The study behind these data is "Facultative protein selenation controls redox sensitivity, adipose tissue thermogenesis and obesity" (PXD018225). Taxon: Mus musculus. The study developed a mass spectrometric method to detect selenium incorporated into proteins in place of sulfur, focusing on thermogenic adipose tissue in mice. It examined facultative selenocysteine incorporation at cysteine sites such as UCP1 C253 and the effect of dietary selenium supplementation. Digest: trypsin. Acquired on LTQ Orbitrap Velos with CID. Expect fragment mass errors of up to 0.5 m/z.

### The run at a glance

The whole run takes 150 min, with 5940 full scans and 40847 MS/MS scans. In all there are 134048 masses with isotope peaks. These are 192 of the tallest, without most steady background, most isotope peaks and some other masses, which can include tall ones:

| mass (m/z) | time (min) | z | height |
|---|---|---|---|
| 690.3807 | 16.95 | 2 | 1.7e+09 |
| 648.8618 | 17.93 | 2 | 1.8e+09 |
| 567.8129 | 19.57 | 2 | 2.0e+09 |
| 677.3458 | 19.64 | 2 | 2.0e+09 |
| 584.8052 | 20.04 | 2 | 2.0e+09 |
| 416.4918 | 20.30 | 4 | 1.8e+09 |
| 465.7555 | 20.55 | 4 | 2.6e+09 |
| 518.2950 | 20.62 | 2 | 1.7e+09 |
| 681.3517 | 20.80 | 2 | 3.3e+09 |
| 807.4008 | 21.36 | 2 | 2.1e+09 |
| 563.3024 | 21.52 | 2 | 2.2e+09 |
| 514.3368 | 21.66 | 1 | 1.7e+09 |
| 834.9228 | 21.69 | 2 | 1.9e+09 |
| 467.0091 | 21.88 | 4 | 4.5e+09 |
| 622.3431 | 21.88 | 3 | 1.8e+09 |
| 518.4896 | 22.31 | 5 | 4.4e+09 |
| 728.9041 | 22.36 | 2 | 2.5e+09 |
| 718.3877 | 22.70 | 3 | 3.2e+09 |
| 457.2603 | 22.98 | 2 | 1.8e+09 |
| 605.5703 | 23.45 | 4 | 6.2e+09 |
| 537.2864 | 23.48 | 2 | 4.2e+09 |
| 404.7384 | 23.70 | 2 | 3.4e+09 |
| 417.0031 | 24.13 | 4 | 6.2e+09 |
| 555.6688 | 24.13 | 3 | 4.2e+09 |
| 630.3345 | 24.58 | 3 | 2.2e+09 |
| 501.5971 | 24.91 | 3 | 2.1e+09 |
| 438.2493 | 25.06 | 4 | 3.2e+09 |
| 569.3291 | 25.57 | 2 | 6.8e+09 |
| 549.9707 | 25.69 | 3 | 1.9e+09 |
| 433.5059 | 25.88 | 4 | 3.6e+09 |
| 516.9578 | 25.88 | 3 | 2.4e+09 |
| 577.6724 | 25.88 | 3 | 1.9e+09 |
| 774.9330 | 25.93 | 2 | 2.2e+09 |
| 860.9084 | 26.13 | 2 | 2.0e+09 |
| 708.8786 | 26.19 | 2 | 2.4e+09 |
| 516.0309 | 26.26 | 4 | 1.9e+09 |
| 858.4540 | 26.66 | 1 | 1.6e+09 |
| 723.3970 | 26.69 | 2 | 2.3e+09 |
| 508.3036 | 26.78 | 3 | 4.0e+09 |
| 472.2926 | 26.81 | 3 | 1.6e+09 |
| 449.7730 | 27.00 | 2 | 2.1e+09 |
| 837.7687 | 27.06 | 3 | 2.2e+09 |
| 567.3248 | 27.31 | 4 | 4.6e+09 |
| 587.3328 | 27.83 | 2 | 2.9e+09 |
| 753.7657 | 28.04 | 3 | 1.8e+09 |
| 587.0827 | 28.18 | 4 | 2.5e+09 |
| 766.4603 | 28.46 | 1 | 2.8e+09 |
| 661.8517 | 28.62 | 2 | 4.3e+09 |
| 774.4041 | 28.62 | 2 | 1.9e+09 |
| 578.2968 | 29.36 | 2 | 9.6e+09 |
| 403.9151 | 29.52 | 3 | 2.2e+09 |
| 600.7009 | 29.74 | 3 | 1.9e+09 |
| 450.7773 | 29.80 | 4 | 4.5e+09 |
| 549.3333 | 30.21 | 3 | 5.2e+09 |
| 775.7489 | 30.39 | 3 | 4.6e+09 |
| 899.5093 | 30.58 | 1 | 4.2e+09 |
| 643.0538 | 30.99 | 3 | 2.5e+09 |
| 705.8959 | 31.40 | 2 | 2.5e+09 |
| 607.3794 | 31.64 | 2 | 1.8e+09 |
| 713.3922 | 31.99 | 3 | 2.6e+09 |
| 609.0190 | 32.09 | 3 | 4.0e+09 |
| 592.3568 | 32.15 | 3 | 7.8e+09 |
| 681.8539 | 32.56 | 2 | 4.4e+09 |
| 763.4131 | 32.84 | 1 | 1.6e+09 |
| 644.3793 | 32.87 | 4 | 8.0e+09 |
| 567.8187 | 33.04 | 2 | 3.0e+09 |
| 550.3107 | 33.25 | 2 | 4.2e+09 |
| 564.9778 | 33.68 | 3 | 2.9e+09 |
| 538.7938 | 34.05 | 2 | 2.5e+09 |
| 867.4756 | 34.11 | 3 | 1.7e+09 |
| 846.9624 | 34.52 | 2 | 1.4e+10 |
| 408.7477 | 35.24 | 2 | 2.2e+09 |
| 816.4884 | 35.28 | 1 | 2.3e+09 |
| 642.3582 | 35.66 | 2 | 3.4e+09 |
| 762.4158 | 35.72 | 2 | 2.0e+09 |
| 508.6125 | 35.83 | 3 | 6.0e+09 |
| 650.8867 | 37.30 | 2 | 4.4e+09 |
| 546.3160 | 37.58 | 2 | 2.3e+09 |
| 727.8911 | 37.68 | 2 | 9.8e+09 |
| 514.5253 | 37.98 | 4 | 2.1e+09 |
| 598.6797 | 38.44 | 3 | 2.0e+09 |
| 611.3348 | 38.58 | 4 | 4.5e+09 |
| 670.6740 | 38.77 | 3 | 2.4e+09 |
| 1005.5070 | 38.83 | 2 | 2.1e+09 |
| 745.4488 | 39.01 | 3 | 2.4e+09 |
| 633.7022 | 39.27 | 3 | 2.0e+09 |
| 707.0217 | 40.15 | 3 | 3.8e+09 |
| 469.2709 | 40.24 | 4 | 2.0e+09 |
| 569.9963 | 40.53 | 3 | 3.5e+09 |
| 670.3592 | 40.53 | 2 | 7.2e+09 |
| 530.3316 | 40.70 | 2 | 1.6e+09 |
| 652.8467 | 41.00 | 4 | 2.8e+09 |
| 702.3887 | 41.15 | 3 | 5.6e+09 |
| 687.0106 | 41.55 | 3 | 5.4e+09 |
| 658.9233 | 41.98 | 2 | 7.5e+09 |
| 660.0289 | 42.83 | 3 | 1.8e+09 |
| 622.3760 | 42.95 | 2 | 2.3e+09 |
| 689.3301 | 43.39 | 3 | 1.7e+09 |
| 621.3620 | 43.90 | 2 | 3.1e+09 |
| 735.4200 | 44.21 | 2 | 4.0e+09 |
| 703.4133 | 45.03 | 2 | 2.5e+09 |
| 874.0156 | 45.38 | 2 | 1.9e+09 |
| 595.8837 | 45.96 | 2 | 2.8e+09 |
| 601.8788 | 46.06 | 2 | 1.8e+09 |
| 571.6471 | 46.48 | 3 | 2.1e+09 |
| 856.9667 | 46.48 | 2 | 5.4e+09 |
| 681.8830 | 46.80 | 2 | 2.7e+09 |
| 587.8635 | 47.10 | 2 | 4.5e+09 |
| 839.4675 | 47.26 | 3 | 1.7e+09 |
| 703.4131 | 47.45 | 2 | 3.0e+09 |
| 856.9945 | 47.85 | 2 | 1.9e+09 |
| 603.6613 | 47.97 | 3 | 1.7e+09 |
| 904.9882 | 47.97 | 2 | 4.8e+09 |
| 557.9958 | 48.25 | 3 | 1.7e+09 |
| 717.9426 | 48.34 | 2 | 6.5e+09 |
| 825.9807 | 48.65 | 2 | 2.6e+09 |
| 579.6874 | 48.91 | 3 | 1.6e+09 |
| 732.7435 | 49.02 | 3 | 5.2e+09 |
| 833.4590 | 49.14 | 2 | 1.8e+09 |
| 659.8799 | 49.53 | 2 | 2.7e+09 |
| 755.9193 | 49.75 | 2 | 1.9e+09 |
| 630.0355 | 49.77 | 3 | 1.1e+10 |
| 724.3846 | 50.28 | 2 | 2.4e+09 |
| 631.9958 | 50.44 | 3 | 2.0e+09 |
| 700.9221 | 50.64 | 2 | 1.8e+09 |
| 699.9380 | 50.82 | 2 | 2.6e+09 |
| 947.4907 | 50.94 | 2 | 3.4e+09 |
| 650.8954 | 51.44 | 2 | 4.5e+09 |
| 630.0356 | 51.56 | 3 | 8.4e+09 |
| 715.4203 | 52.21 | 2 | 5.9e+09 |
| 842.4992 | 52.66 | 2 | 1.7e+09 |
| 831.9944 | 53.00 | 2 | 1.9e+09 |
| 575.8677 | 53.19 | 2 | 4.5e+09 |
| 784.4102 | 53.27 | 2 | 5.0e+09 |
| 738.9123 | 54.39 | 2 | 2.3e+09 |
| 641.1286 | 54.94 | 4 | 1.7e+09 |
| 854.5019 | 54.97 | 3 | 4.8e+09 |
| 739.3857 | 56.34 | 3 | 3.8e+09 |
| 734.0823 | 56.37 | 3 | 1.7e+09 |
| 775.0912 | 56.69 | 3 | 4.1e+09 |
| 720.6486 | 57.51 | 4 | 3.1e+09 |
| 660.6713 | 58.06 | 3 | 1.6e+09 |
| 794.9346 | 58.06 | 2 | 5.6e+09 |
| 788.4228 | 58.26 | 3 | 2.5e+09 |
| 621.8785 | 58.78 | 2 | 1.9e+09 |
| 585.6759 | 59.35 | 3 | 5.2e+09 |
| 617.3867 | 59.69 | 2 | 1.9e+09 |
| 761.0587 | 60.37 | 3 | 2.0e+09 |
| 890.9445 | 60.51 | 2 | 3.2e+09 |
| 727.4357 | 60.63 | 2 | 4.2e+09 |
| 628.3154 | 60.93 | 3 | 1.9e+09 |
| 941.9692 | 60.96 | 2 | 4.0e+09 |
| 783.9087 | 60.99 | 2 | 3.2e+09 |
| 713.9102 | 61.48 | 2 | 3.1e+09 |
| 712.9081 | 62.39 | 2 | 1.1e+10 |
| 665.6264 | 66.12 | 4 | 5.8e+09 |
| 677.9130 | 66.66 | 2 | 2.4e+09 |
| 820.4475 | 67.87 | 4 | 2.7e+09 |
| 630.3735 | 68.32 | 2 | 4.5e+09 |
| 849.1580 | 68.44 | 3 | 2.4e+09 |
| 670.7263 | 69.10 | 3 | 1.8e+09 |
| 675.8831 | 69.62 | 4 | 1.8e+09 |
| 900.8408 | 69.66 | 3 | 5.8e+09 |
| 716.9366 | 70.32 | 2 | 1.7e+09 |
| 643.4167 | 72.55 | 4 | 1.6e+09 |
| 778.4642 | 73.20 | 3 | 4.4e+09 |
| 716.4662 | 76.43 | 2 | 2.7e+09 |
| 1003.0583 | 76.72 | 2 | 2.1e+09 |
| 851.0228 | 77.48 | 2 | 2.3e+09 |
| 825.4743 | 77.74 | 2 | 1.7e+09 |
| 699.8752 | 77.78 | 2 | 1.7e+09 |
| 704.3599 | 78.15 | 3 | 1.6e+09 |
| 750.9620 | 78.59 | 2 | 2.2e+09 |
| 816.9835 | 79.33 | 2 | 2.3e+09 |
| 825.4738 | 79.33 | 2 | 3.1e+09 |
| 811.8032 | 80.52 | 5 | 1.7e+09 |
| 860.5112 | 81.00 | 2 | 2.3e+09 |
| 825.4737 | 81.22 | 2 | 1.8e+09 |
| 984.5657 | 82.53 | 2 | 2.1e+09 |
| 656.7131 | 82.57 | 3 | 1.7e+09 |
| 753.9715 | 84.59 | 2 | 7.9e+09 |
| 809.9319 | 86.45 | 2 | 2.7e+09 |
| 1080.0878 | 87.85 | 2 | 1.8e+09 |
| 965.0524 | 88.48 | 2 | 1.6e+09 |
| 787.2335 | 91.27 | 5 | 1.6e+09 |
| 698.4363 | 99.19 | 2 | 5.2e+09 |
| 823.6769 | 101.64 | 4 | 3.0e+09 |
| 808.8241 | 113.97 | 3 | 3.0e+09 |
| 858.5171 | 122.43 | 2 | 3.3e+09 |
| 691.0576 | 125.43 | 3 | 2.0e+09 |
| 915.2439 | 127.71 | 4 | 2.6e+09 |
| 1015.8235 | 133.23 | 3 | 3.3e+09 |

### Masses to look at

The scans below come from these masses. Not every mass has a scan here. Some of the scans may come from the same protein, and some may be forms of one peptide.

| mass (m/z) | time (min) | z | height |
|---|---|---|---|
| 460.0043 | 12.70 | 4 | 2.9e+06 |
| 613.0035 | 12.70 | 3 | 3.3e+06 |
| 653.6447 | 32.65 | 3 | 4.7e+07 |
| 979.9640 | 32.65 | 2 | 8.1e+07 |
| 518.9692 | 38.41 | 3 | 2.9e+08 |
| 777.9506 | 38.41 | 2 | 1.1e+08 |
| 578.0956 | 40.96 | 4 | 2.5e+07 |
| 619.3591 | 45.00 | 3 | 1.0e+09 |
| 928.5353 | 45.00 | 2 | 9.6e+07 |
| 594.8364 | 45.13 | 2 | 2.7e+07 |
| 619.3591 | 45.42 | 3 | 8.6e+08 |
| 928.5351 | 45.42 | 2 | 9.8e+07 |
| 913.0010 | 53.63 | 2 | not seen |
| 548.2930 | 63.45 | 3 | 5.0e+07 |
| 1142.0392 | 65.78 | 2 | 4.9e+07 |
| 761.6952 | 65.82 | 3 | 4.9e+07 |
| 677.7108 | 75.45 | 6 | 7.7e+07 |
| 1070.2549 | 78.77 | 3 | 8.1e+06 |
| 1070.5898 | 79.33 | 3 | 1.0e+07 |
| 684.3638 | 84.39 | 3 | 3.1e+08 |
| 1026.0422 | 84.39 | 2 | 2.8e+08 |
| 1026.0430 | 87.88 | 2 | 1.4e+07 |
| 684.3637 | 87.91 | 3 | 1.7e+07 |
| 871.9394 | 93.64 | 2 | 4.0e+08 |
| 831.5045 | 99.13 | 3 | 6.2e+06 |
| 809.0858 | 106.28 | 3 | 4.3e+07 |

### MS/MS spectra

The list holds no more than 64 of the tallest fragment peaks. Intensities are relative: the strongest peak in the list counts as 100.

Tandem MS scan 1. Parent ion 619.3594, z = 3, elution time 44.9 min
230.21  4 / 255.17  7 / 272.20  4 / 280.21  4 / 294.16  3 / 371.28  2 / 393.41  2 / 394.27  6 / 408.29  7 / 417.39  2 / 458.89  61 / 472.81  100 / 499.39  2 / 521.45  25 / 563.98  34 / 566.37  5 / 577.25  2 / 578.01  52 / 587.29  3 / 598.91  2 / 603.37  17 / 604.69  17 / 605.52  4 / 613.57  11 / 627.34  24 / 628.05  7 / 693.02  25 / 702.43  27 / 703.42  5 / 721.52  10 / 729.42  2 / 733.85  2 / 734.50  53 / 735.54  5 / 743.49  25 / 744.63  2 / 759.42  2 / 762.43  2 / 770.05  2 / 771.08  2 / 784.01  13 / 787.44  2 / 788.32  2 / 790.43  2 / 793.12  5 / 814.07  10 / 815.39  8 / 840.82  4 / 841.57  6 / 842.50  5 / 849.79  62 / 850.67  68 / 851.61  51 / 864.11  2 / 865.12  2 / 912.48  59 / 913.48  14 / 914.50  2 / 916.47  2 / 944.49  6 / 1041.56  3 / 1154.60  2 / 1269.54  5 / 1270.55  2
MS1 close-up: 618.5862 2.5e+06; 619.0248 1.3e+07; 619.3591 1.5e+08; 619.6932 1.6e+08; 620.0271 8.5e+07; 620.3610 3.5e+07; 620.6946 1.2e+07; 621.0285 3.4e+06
Labelled peaks: y2-17 at 255.17, y2 at 272.20, y3 at 371.28, b3^2 at 472.81, y9^2 or b4^2 at 521.45, b5^2 at 578.01, b1 at 587.29, y5 at 603.37, prec-18^3 at 613.57, b6^2 at 627.34, b7^2 at 693.02, y6 at 702.43, y6 isotope at 703.42, b8-18^2 at 734.50, b8^2 at 743.49, b9-18^2 at 784.01, b9^2 at 793.12, b10^2 at 841.57, y8 at 912.48, y8 isotope at 913.48, b3 at 944.49, b5 at 1154.60, y10 at 1269.54, y10 isotope at 1270.55
Call: [+229.1629]-K[+229.1629]C[+125.0477]EPIVMTVPR
How sure: confident, 99%
Protein: Coronin-1B (Coro1b, Q9WUM3)

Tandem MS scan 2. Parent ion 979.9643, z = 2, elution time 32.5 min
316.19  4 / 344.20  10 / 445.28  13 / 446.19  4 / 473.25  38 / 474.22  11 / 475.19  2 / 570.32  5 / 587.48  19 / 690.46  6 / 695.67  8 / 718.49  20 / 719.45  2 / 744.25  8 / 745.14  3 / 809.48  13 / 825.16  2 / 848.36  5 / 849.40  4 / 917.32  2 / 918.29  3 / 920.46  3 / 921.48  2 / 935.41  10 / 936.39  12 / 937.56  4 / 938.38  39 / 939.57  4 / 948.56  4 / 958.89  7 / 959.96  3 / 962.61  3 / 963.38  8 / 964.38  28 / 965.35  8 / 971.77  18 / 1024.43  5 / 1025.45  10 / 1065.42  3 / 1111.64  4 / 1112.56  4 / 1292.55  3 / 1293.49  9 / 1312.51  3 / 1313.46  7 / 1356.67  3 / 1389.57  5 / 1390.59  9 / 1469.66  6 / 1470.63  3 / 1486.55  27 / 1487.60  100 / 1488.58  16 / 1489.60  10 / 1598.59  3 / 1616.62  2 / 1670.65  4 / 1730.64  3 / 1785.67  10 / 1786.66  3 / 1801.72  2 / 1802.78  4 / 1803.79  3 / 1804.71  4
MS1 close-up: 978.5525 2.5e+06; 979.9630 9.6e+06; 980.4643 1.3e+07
Labelled peaks: a1 at 316.19, b1 at 344.20, a2 at 445.28, b2 at 473.25, b2 isotope at 474.22, b3 at 570.32, y7 at 848.36, y8-18 at 917.32, y8-17 at 918.29, y8 at 935.41, prec-17^2 at 971.77, b7 at 1024.43, b8 at 1111.64, y11 at 1292.55, y12 at 1389.57, y13-17 at 1469.66, y13-17 isotope at 1470.63, y13 at 1486.55, y14-17 at 1598.59
Call: [+229.1629]-NEPPPMESPFQGEDR
How sure: fairly confident, 90%
Protein: Transient receptor potential cation channel subfamily V member 2 (Trpv2, Q9WTR1)

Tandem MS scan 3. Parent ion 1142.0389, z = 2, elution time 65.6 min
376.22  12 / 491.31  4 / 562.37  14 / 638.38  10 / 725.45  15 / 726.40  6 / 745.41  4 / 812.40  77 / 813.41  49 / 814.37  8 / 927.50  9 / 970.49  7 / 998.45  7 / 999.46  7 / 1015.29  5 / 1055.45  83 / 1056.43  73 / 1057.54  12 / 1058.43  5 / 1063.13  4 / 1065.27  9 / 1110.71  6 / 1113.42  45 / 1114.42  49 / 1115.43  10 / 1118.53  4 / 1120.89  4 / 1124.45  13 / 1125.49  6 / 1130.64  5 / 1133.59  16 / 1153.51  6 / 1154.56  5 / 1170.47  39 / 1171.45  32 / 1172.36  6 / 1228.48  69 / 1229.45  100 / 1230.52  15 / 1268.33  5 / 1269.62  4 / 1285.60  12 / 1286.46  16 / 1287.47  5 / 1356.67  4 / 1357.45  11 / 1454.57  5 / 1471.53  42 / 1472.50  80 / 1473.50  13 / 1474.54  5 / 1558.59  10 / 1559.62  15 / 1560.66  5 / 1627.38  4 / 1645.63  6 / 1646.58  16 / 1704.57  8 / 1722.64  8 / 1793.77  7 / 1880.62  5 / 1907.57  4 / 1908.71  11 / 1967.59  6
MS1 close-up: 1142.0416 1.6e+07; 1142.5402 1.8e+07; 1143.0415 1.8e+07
Labelled peaks: y1 or a2 at 376.22, b3 at 491.31, y2 at 562.37, b4 at 638.38, y3 or b5 at 725.45, y4 at 812.40, y4 isotope at 813.41, y5 at 927.50, a7 at 970.49, y7 at 1055.45, b8 at 1113.42, y8-17 at 1153.51, y8-17 isotope at 1154.56, y8 at 1170.47, y8 isotope at 1171.45, b9 at 1228.48, y9 or b10 at 1285.60, b11 at 1356.67, y10 or b12 at 1471.53, b13 or y11 at 1558.59, y12 at 1645.63
Call: [+229.1629]-SSSFSSWDDGADSYWK[+229.1629]
How sure: confident, 99%
Protein: ADP-ribosylation factor GTPase-activating protein 3 (Arfgap3, Q9D8S3)

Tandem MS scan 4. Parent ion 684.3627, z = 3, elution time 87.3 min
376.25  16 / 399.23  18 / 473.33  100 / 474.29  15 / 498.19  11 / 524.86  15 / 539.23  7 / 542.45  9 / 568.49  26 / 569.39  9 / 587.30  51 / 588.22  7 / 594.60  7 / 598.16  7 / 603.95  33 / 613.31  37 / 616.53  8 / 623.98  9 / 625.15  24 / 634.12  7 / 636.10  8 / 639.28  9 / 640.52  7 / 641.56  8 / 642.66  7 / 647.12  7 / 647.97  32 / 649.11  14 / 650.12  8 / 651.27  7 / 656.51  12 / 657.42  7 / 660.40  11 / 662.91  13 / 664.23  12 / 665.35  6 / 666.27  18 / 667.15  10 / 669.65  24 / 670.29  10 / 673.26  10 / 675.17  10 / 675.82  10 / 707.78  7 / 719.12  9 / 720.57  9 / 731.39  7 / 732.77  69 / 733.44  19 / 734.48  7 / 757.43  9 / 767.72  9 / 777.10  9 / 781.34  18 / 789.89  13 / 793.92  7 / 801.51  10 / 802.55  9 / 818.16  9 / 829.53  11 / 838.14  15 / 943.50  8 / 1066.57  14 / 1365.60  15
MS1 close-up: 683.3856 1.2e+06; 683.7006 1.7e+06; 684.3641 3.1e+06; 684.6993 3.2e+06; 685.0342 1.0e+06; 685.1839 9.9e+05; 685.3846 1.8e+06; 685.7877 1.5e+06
Labelled peaks: y1 at 376.25, y2 at 473.33, y2 isotope at 474.29, b7-18^2 at 524.86, y3 at 587.30, y3 isotope at 588.22, b8^2 at 647.97, b4 at 731.39, b10^2 at 732.77, y5 at 757.43, b11^2 at 789.89, b12-18^2 at 829.53, b7 at 1066.57, b9 at 1365.60
Call: [+229.1629]-VTWDSTFC[+125.0477]AVNPK[+229.1629]
How sure: confident, 99%
Protein: Coronin-1B (Coro1b, Q9WUM3)

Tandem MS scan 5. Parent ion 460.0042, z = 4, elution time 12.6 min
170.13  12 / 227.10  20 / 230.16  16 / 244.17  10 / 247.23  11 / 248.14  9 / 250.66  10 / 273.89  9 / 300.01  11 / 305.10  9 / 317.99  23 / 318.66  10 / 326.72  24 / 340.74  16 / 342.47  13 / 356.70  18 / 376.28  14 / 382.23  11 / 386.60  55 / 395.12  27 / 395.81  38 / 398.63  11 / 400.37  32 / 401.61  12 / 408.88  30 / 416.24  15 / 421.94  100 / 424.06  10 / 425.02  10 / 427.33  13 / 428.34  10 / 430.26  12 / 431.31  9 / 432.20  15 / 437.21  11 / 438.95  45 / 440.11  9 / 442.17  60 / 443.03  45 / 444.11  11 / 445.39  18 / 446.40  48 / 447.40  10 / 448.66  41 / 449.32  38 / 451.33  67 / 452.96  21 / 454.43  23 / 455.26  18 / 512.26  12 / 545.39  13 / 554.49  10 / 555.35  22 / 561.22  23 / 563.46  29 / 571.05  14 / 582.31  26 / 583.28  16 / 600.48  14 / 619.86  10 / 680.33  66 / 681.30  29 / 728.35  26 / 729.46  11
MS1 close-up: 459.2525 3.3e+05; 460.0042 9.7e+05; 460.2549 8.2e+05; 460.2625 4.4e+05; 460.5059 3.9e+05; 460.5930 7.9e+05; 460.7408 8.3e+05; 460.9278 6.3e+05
Labelled peaks: b5^2 at 400.37, y3 at 425.02, y4 at 512.26, y10^2 at 563.46, y11^2 at 619.86, y6 at 680.33, y6 isotope at 681.30
Call: [+229.1629]-RNVLSDSRPASYSR
How sure: confident, 99%
Protein: Coronin-1B (Coro1b, Q9WUM3)

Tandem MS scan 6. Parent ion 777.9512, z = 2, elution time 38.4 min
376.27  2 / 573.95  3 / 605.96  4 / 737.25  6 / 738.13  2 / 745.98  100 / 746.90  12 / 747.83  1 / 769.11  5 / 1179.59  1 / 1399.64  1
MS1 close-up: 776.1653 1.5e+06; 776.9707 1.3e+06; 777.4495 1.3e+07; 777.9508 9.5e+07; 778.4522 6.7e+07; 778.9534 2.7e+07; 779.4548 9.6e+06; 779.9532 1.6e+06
Labelled peaks: y1 at 376.27, y7^2 at 605.96, prec-18^2 at 769.11, b7 at 1179.59
Call: [+229.1629]-DRFWM[+15.9949]VVK[+229.1629]
How sure: fairly confident, 90%
Protein: Mitochondrial amidoxime reducing component 2 (Mtarc2, Q922Q1)

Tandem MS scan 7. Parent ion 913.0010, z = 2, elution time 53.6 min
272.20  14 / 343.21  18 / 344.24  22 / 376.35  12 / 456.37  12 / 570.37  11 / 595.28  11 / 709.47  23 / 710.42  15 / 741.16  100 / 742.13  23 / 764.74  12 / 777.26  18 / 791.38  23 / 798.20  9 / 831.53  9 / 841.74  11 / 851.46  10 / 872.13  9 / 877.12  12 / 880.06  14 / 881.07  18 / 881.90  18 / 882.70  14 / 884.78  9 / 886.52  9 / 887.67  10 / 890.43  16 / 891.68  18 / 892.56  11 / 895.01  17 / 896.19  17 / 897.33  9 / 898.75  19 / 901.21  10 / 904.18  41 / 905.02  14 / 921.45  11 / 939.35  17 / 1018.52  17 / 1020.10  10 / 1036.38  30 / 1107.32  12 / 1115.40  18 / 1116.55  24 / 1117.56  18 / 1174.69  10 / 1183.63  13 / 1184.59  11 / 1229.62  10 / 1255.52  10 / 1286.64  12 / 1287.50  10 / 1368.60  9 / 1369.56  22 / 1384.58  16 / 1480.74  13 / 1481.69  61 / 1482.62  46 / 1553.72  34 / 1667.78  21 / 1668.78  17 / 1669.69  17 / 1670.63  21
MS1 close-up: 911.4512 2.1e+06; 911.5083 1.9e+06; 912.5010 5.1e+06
Labelled peaks: y2 at 272.20, b1 at 343.21, b2 at 456.37, b3 at 570.37, y5 at 595.28, y13^2 at 741.16, b6 at 886.52, y8-17 at 921.45, b8 at 1116.55, b8 isotope at 1117.56, y10 at 1183.63, y10 isotope at 1184.59, b9 at 1229.62, b10 at 1286.64, b10 isotope at 1287.50, y12 at 1368.60, y13 at 1481.69, y13 isotope at 1482.62
Call: [+229.1629]-LINANMMVLGHEPR with an M+1 precursor
How sure: confident, 98%
Protein: 26S proteasome non-ATPase regulatory subunit 14 (Psmd14, O35593)

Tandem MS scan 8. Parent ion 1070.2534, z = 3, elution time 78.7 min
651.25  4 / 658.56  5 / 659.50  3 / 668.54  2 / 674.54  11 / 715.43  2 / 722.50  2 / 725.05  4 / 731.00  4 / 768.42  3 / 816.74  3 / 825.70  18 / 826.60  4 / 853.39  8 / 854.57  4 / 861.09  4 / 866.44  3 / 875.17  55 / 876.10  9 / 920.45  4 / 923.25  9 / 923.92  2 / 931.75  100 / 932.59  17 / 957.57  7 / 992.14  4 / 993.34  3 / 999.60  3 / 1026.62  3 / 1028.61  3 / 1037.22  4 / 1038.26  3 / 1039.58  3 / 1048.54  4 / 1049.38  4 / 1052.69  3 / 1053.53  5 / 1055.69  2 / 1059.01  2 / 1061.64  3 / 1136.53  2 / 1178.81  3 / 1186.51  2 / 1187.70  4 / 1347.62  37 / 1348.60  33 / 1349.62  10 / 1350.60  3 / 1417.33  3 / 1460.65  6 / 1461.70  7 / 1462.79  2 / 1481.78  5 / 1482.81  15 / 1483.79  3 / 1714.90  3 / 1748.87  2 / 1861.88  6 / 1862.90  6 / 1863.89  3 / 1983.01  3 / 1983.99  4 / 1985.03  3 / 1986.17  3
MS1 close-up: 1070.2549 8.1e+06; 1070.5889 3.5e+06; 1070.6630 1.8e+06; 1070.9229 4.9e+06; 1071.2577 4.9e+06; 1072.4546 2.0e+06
Labelled peaks: y3 at 651.25, y10^2 at 674.54, b2 at 715.43, b9^2 at 725.05, y11^2 at 731.00, b10^2 at 768.42, b11^2 at 825.70, y5 at 853.39, y5 isotope at 854.57, b12^2 at 875.17, b13-17^2 at 923.25, b13^2 at 931.75, b15^2 at 1037.22, y7-17 at 1048.54, y8 at 1136.53, b18^2 at 1178.81, y10 at 1347.62, y10 isotope at 1348.60, b22^2 at 1417.33, y11 at 1460.65, y11 isotope at 1461.70, b12 at 1748.87, b13 at 1861.88, b13 isotope at 1862.90
Call: [+229.1629]-K[+229.1629]QTAGNYNLSNVLPNAPDMAQFK[+229.1629]
How sure: confident, 99%
Protein: ADP-ribosylation factor GTPase-activating protein 3 (Arfgap3, Q9D8S3)

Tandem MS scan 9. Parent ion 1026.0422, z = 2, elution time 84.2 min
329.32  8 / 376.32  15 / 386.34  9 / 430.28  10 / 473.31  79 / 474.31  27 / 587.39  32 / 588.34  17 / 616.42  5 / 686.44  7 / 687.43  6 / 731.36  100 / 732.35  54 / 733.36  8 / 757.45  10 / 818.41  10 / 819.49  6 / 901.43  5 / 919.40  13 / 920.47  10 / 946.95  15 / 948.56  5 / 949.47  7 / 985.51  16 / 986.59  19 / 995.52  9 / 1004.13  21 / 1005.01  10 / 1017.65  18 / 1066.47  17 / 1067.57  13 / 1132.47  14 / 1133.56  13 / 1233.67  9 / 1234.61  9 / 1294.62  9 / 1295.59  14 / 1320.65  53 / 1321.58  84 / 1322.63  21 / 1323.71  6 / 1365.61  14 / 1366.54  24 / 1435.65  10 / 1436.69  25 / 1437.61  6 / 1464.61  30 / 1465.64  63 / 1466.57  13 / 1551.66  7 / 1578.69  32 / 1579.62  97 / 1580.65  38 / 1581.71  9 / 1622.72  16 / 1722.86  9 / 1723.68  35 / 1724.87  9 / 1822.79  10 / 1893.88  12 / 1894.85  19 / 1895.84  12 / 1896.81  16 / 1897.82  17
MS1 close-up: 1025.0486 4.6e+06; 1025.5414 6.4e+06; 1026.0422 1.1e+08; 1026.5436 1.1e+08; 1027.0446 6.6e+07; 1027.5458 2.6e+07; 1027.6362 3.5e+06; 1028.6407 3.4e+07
Same neutral mass as scan 4, in a different charge state, but 3 min earlier. The peaks in common include that scan's b4, b7, b9, y1, y2, y3 and y5.
Labelled peaks: b1 at 329.32, y1 at 376.32, b2 at 430.28, y2 at 473.31, y2 isotope at 474.31, y3 at 587.39, b3 at 616.42, y4 at 686.44, b4 at 731.36, b4 isotope at 732.35, y5 at 757.45, b5 at 818.41, b5 isotope at 819.49, b6-18 at 901.43, b6 at 919.40, b6 isotope at 920.47, y6 at 985.51, b7 at 1066.47, b7 isotope at 1067.57, y7 at 1132.47, y8 at 1233.67, b8 at 1294.62, y9 at 1320.65, b9 at 1365.61, y10 at 1435.65, a10 at 1436.69, b10 at 1464.61, b11 at 1578.69, y12 at 1722.86
Call: [+229.1629]-VTWDSTFC[+125.0477]AVNPK[+229.1629]
How sure: confident, 99%
Protein: Coronin-1B (Coro1b, Q9WUM3)

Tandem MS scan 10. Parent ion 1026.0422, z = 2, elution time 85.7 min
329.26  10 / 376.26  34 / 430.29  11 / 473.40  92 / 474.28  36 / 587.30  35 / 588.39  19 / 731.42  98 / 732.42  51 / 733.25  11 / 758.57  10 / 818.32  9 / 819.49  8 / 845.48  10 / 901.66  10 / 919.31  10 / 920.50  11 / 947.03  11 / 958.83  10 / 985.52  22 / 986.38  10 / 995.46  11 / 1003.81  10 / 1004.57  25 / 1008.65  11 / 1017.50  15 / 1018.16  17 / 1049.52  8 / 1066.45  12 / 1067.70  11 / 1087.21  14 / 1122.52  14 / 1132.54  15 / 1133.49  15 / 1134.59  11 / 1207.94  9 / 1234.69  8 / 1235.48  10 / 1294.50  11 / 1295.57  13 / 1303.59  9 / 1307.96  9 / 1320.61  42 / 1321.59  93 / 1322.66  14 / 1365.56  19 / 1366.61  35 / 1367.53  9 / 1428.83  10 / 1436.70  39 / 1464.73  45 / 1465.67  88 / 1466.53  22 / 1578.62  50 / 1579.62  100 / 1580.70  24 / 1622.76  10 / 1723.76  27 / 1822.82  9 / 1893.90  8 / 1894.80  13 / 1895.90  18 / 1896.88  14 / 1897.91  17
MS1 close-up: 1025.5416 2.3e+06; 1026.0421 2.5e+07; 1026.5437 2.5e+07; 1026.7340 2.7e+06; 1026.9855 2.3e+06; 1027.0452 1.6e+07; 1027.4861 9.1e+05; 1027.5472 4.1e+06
The same precursor as scan 9, but 2 min later. The peaks in common include scan 9's b10, b11, y1, y2, y3, y6, y7 and y9.
Labelled peaks: b1 at 329.26, y1 at 376.26, b2 at 430.29, y2 at 473.40, y2 isotope at 474.28, y3 at 587.30, b4 at 731.42, b4 isotope at 732.42, b5 at 818.32, b6 at 919.31, y6 at 985.52, y6 isotope at 986.38, b7 at 1066.45, y7 at 1132.54, b8 at 1294.50, y9-17 at 1303.59, y9 at 1320.61, b9 at 1365.56, b10 at 1464.73, b11 at 1578.62
Call: [+229.1629]-VTWDSTFC[+125.0477]AVNPK[+229.1629]
How sure: confident, 99%
Protein: Coronin-1B (Coro1b, Q9WUM3)

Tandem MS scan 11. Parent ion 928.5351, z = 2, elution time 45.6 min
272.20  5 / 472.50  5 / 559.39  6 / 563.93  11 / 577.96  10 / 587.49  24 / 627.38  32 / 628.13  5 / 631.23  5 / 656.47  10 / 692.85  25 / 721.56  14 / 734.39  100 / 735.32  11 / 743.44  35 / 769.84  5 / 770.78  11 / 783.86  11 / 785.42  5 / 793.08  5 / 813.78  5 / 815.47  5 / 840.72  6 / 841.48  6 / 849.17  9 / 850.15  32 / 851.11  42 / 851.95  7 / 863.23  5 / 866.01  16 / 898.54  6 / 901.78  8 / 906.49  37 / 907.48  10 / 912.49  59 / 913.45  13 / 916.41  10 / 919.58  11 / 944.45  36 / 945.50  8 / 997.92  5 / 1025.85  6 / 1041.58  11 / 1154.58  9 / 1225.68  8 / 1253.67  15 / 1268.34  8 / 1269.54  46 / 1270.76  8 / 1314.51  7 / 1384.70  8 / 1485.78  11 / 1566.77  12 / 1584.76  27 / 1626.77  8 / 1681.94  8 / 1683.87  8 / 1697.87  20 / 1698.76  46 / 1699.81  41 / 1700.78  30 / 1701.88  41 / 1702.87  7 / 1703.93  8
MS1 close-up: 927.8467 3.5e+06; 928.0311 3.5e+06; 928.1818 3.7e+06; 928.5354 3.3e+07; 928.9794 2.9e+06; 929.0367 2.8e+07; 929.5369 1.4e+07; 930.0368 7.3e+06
The same neutral mass as scan 1, in a different charge state. The peaks in common include scan 1's b6^2, b7^2, b8^2, b9^2, b10^2, y2, y8 and y10.
Labelled peaks: y2 at 272.20, a1 at 559.39, b5^2 at 577.96, b1 at 587.49, b6^2 at 627.38, b7^2 at 692.85, b8^2 at 743.44, b9^2 at 793.08, b10^2 at 841.48, y8 at 912.49, y8 isotope at 913.45, a3 at 916.41, prec-18^2 at 919.58, b3 at 944.45, b3 isotope at 945.50, b4 or y9 at 1041.58, b5 at 1154.58, a6 at 1225.68, b6 at 1253.67, y10 at 1269.54, b7 at 1384.70, b8 at 1485.78, b9-18 at 1566.77, b9 at 1584.76, b10 at 1681.94
Call: [+229.1629]-K[+229.1629]C[+125.0477]EPIVMTVPR
How sure: confident, 99%
Protein: Coronin-1B (Coro1b, Q9WUM3)

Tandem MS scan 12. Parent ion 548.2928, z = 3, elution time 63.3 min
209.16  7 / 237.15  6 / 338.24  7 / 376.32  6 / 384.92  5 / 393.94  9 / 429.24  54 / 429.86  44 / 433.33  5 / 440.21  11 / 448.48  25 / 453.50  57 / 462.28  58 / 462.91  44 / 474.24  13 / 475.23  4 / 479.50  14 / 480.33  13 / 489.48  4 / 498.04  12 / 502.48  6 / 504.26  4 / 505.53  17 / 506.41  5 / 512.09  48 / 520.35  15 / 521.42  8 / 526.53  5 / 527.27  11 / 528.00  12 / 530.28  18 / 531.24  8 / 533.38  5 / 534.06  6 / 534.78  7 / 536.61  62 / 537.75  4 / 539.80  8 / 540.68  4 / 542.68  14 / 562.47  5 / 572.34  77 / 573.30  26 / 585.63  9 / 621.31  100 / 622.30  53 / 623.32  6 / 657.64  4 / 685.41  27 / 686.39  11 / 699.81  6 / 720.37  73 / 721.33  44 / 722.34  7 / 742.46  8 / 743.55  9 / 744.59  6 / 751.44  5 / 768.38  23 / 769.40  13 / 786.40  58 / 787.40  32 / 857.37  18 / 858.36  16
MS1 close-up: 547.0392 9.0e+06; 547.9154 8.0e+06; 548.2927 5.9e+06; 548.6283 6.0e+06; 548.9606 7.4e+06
Labelled peaks: b6^2 at 393.94, y6^2 or a3 at 429.24, b7-18^2 at 453.50, b7^2 at 462.28, y3 at 474.24, y3 isotope at 475.23, b8^2 at 512.09, y8-18^2 at 527.27, y8^2 at 536.61, prec-18^3 at 542.68, b4 at 572.34, b4 isotope at 573.30, b9^2 at 585.63, y4 at 621.31, y4 isotope at 622.30, b5 at 685.41, b5 isotope at 686.39, y5 at 720.37, y5 isotope at 721.33, b6 at 786.40, b6 isotope at 787.40, y6 at 857.37
Call: [+229.1629]-VGADLTHVFC[+125.0477]AR
How sure: confident, 99%
Protein: ATP-dependent (S)-NAD(P)H-hydrate dehydratase (Naxd, Q9CZ42)

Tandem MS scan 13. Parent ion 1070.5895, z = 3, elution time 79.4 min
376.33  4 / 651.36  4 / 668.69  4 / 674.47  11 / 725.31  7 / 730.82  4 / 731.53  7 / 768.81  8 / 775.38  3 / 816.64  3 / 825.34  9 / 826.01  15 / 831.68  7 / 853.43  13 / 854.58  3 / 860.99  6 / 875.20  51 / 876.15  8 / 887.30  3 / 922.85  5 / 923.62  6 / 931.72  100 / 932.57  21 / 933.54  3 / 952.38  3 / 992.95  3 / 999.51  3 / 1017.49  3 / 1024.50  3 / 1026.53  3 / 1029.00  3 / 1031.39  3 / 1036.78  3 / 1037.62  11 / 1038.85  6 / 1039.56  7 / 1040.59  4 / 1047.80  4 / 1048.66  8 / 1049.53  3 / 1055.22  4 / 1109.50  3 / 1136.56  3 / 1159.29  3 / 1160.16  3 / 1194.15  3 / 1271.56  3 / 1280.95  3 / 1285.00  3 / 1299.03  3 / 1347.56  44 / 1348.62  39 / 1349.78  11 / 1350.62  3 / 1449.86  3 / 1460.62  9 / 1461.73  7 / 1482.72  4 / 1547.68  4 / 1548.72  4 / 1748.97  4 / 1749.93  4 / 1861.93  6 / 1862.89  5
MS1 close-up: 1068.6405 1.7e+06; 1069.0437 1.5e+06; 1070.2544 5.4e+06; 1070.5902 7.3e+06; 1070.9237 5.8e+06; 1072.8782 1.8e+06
Labelled peaks: y1 at 376.33, y3 at 651.36, y10^2 at 674.47, b9^2 at 725.31, y11^2 at 730.82, b10^2 at 768.81, b11^2 at 826.01, y5 at 853.43, y5 isotope at 854.58, b12^2 at 875.20, b4 at 887.30, b13^2 at 931.72, b15^2 at 1037.62, y8 at 1136.56, y10 at 1347.56, y10 isotope at 1348.62, b9 at 1449.86, y11 at 1460.62, y11 isotope at 1461.73
Call: [+229.1629]-K[+229.1629]QTAGNYN[+0.9840]LSNVLPNAPDMAQFK[+229.1629]
How sure: doubtful, 35%
Not ruled out: [+229.1629]-K[+229.1629]QTAGN[+0.9840]YNLSNVLPNAPDMAQFK[+229.1629] (doubtful, 35%); [+229.1629]-K[+229.1629]QTAGNYNLSNVLPNAPDMAQFK[+229.1629] with an M+1 precursor (doubtful, 15%); none of these (doubtful, 15%)
Deamidation and a 13C precursor both add about 1 Da.
Protein: ADP-ribosylation factor GTPase-activating protein 3 (Arfgap3, Q9D8S3)

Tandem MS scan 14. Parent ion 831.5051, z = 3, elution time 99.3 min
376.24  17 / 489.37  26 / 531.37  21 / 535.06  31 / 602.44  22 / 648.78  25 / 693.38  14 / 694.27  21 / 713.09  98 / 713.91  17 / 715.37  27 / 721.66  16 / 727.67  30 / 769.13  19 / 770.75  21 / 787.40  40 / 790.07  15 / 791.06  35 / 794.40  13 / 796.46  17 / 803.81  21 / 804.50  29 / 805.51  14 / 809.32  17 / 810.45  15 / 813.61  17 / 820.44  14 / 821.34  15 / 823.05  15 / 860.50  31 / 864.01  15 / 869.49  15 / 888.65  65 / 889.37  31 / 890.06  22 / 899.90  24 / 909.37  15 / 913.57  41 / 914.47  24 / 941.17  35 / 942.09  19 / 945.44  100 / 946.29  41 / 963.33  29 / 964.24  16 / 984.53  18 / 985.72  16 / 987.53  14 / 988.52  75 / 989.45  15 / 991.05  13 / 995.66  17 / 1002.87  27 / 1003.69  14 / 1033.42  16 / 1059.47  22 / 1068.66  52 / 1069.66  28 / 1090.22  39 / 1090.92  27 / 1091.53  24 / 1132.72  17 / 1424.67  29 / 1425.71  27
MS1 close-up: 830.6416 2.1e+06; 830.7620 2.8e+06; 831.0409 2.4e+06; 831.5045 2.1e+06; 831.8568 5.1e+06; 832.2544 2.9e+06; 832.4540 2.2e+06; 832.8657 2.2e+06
Labelled peaks: y1 at 376.24, y2 at 489.37, y7^2 at 535.06, y3 at 602.44, b9^2 at 648.78, b10^2 at 713.09, y4 at 715.37, y11^2 at 770.75, b13^2 at 889.37, b15^2 at 1002.87, b16^2 at 1059.47, y7 at 1068.66, y7 isotope at 1069.66, b10 at 1424.67, b10 isotope at 1425.71
Call: [+229.1629]-LRPEDITQ[+0.9840]IQPQQLLLK[+229.1629]
How sure: doubtful, 20%
Not ruled out: [+229.1629]-LRPEDITQIQ[+0.9840]PQQLLLK[+229.1629] (doubtful, 15%); [+229.1629]-LR[+0.9840]PEDITQIQPQQLLLK[+229.1629] (doubtful, 10%); none of these (tentative, 55%)
The site of the modification is ambiguous.
Protein: Integrin beta-1 (Itgb1, P09055), if the peptide is right

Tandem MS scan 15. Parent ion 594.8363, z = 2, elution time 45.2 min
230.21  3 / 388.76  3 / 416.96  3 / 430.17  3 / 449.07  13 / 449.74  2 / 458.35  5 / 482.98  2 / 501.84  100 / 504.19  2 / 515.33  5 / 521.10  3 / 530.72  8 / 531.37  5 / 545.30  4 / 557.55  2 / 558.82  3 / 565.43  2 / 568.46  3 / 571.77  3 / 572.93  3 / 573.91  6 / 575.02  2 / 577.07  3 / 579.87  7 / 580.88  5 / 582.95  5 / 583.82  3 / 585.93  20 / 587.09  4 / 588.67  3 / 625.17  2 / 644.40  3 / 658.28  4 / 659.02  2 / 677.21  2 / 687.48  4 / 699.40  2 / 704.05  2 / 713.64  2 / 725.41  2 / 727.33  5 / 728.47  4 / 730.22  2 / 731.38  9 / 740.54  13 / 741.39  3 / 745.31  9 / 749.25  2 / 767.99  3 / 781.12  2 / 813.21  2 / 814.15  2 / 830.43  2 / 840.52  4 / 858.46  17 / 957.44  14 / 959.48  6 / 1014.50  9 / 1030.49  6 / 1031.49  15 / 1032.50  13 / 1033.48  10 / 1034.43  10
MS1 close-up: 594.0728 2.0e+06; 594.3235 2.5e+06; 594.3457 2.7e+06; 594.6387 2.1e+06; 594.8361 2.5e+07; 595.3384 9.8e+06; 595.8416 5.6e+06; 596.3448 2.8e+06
Labelled peaks: a1 at 430.17, y5 at 531.37, b2 at 545.30, prec-18^2 at 585.93, y6 at 644.40, b3 at 658.28, b4-18 at 727.33, y7 at 731.38, b4 at 745.31, b5 at 858.46, b6 at 957.44, b7 at 1014.50
Call: [+229.1629]-C[+125.0477]SLSLVGR
How sure: confident, 99%
Protein: Four and a half LIM domains protein 2 (Fhl2, O70433)

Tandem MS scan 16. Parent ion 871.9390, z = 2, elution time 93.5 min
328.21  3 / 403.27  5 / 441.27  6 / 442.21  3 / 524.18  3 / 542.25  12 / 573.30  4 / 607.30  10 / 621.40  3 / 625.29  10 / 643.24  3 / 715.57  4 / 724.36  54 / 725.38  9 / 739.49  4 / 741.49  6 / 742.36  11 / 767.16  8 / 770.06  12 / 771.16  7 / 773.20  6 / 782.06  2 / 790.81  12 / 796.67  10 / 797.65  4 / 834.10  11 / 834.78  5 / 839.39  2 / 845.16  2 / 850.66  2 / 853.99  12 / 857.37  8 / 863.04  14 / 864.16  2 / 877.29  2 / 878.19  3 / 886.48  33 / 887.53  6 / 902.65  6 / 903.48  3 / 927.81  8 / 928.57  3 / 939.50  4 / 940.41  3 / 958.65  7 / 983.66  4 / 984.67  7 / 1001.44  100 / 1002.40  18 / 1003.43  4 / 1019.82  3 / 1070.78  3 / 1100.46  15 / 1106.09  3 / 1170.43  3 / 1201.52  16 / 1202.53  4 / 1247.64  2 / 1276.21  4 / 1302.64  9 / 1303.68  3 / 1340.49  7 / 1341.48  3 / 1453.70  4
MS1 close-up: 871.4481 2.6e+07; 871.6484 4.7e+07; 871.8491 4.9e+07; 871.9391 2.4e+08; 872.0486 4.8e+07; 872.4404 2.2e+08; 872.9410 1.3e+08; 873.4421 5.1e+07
Labelled peaks: b2 at 328.21, y3 at 403.27, b3 at 441.27, b4-18 at 524.18, b4 at 542.25, y5 at 573.30, b5-18 at 625.29, b5 at 643.24, b6-18 at 724.36, b6-18 isotope at 725.38, b6 at 742.36, b7-18 at 839.39, b7 at 857.37, prec-18^2 at 863.04, y8 at 886.48, y8 isotope at 887.53, y9 at 1001.44, y9 isotope at 1002.40, y10 at 1100.46, b10 at 1170.43, y11 at 1201.52, y11 isotope at 1202.53, y12 at 1302.64, y12 isotope at 1303.68, b12 at 1340.49, b12 isotope at 1341.48, b13 at 1453.70
Call: C[+125.0477]VLTTVDPDTGIIDR
How sure: confident, 99%
Protein: Mitochondrial amidoxime reducing component 2 (Mtarc2, Q922Q1)

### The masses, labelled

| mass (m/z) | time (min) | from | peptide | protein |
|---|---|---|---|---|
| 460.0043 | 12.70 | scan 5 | [+229.1629]-RNVLSDSRPASYSR | Coro1b |
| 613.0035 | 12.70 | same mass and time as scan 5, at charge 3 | [+229.1629]-RNVLSDSRPASYSR | Coro1b |
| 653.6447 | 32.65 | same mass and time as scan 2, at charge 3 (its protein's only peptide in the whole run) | [+229.1629]-NEPPPMESPFQGEDR | Trpv2 (rests on one peptide) |
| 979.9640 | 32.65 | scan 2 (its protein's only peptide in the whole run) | [+229.1629]-NEPPPMESPFQGEDR | Trpv2 (rests on one peptide) |
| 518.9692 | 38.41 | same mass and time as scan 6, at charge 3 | [+229.1629]-DRFWM[+15.9949]VVK[+229.1629] | Mtarc2 |
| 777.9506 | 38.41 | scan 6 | [+229.1629]-DRFWM[+15.9949]VVK[+229.1629] | Mtarc2 |
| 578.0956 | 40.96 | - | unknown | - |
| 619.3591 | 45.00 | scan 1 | [+229.1629]-K[+229.1629]C[+125.0477]EPIVMTVPR | Coro1b |
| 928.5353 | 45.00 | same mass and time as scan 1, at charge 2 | [+229.1629]-K[+229.1629]C[+125.0477]EPIVMTVPR | Coro1b |
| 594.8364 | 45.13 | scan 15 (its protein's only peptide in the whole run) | [+229.1629]-C[+125.0477]SLSLVGR | Fhl2 (rests on one peptide) |
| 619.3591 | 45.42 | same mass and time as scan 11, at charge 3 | [+229.1629]-K[+229.1629]C[+125.0477]EPIVMTVPR | Coro1b |
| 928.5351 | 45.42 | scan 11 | [+229.1629]-K[+229.1629]C[+125.0477]EPIVMTVPR | Coro1b |
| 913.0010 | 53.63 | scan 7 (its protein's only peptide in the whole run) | [+229.1629]-LINANMMVLGHEPR with an M+1 precursor | Psmd14 (rests on one peptide) |
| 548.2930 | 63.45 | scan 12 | [+229.1629]-VGADLTHVFC[+125.0477]AR | Naxd |
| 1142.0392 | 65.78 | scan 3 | [+229.1629]-SSSFSSWDDGADSYWK[+229.1629] | Arfgap3 |
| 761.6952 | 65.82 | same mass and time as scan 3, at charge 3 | [+229.1629]-SSSFSSWDDGADSYWK[+229.1629] | Arfgap3 |
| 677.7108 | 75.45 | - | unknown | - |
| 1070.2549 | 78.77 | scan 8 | [+229.1629]-K[+229.1629]QTAGNYNLSNVLPNAPDMAQFK[+229.1629] | Arfgap3 |
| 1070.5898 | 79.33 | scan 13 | [+229.1629]-K[+229.1629]QTAGNYN[+0.9840]LSNVLPNAPDMAQFK[+229.1629] (uncertain) | Arfgap3 |
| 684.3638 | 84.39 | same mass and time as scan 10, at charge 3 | [+229.1629]-VTWDSTFC[+125.0477]AVNPK[+229.1629] | Coro1b |
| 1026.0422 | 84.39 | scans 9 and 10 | [+229.1629]-VTWDSTFC[+125.0477]AVNPK[+229.1629] | Coro1b |
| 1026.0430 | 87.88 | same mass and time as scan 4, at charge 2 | [+229.1629]-VTWDSTFC[+125.0477]AVNPK[+229.1629] | Coro1b |
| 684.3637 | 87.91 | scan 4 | [+229.1629]-VTWDSTFC[+125.0477]AVNPK[+229.1629] | Coro1b |
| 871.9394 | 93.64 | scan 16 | C[+125.0477]VLTTVDPDTGIIDR | Mtarc2 |
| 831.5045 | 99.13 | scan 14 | [+229.1629]-LRPEDITQ[+0.9840]IQPQQLLLK[+229.1629] (only a guess) | Itgb1, if the peptide is right |
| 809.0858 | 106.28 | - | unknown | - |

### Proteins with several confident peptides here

- Scans 1, 4, 5, 9, 10 and 11: 3 peptides of Coronin-1B (Coro1b, Q9WUM3). These scans cover residues 34-46, 344-354 and 409-422 of its 484 residues.
- Scans 3, 8 and 13: 2 peptides of ADP-ribosylation factor GTPase-activating protein 3 (Arfgap3, Q9D8S3). These scans cover residues 372-387 and 474-496 of its 523 residues.
- Scans 6 and 16: 2 peptides of Mitochondrial amidoxime reducing component 2 (Mtarc2, Q922Q1). These scans cover residues 90-97 and 274-288 of its 338 residues.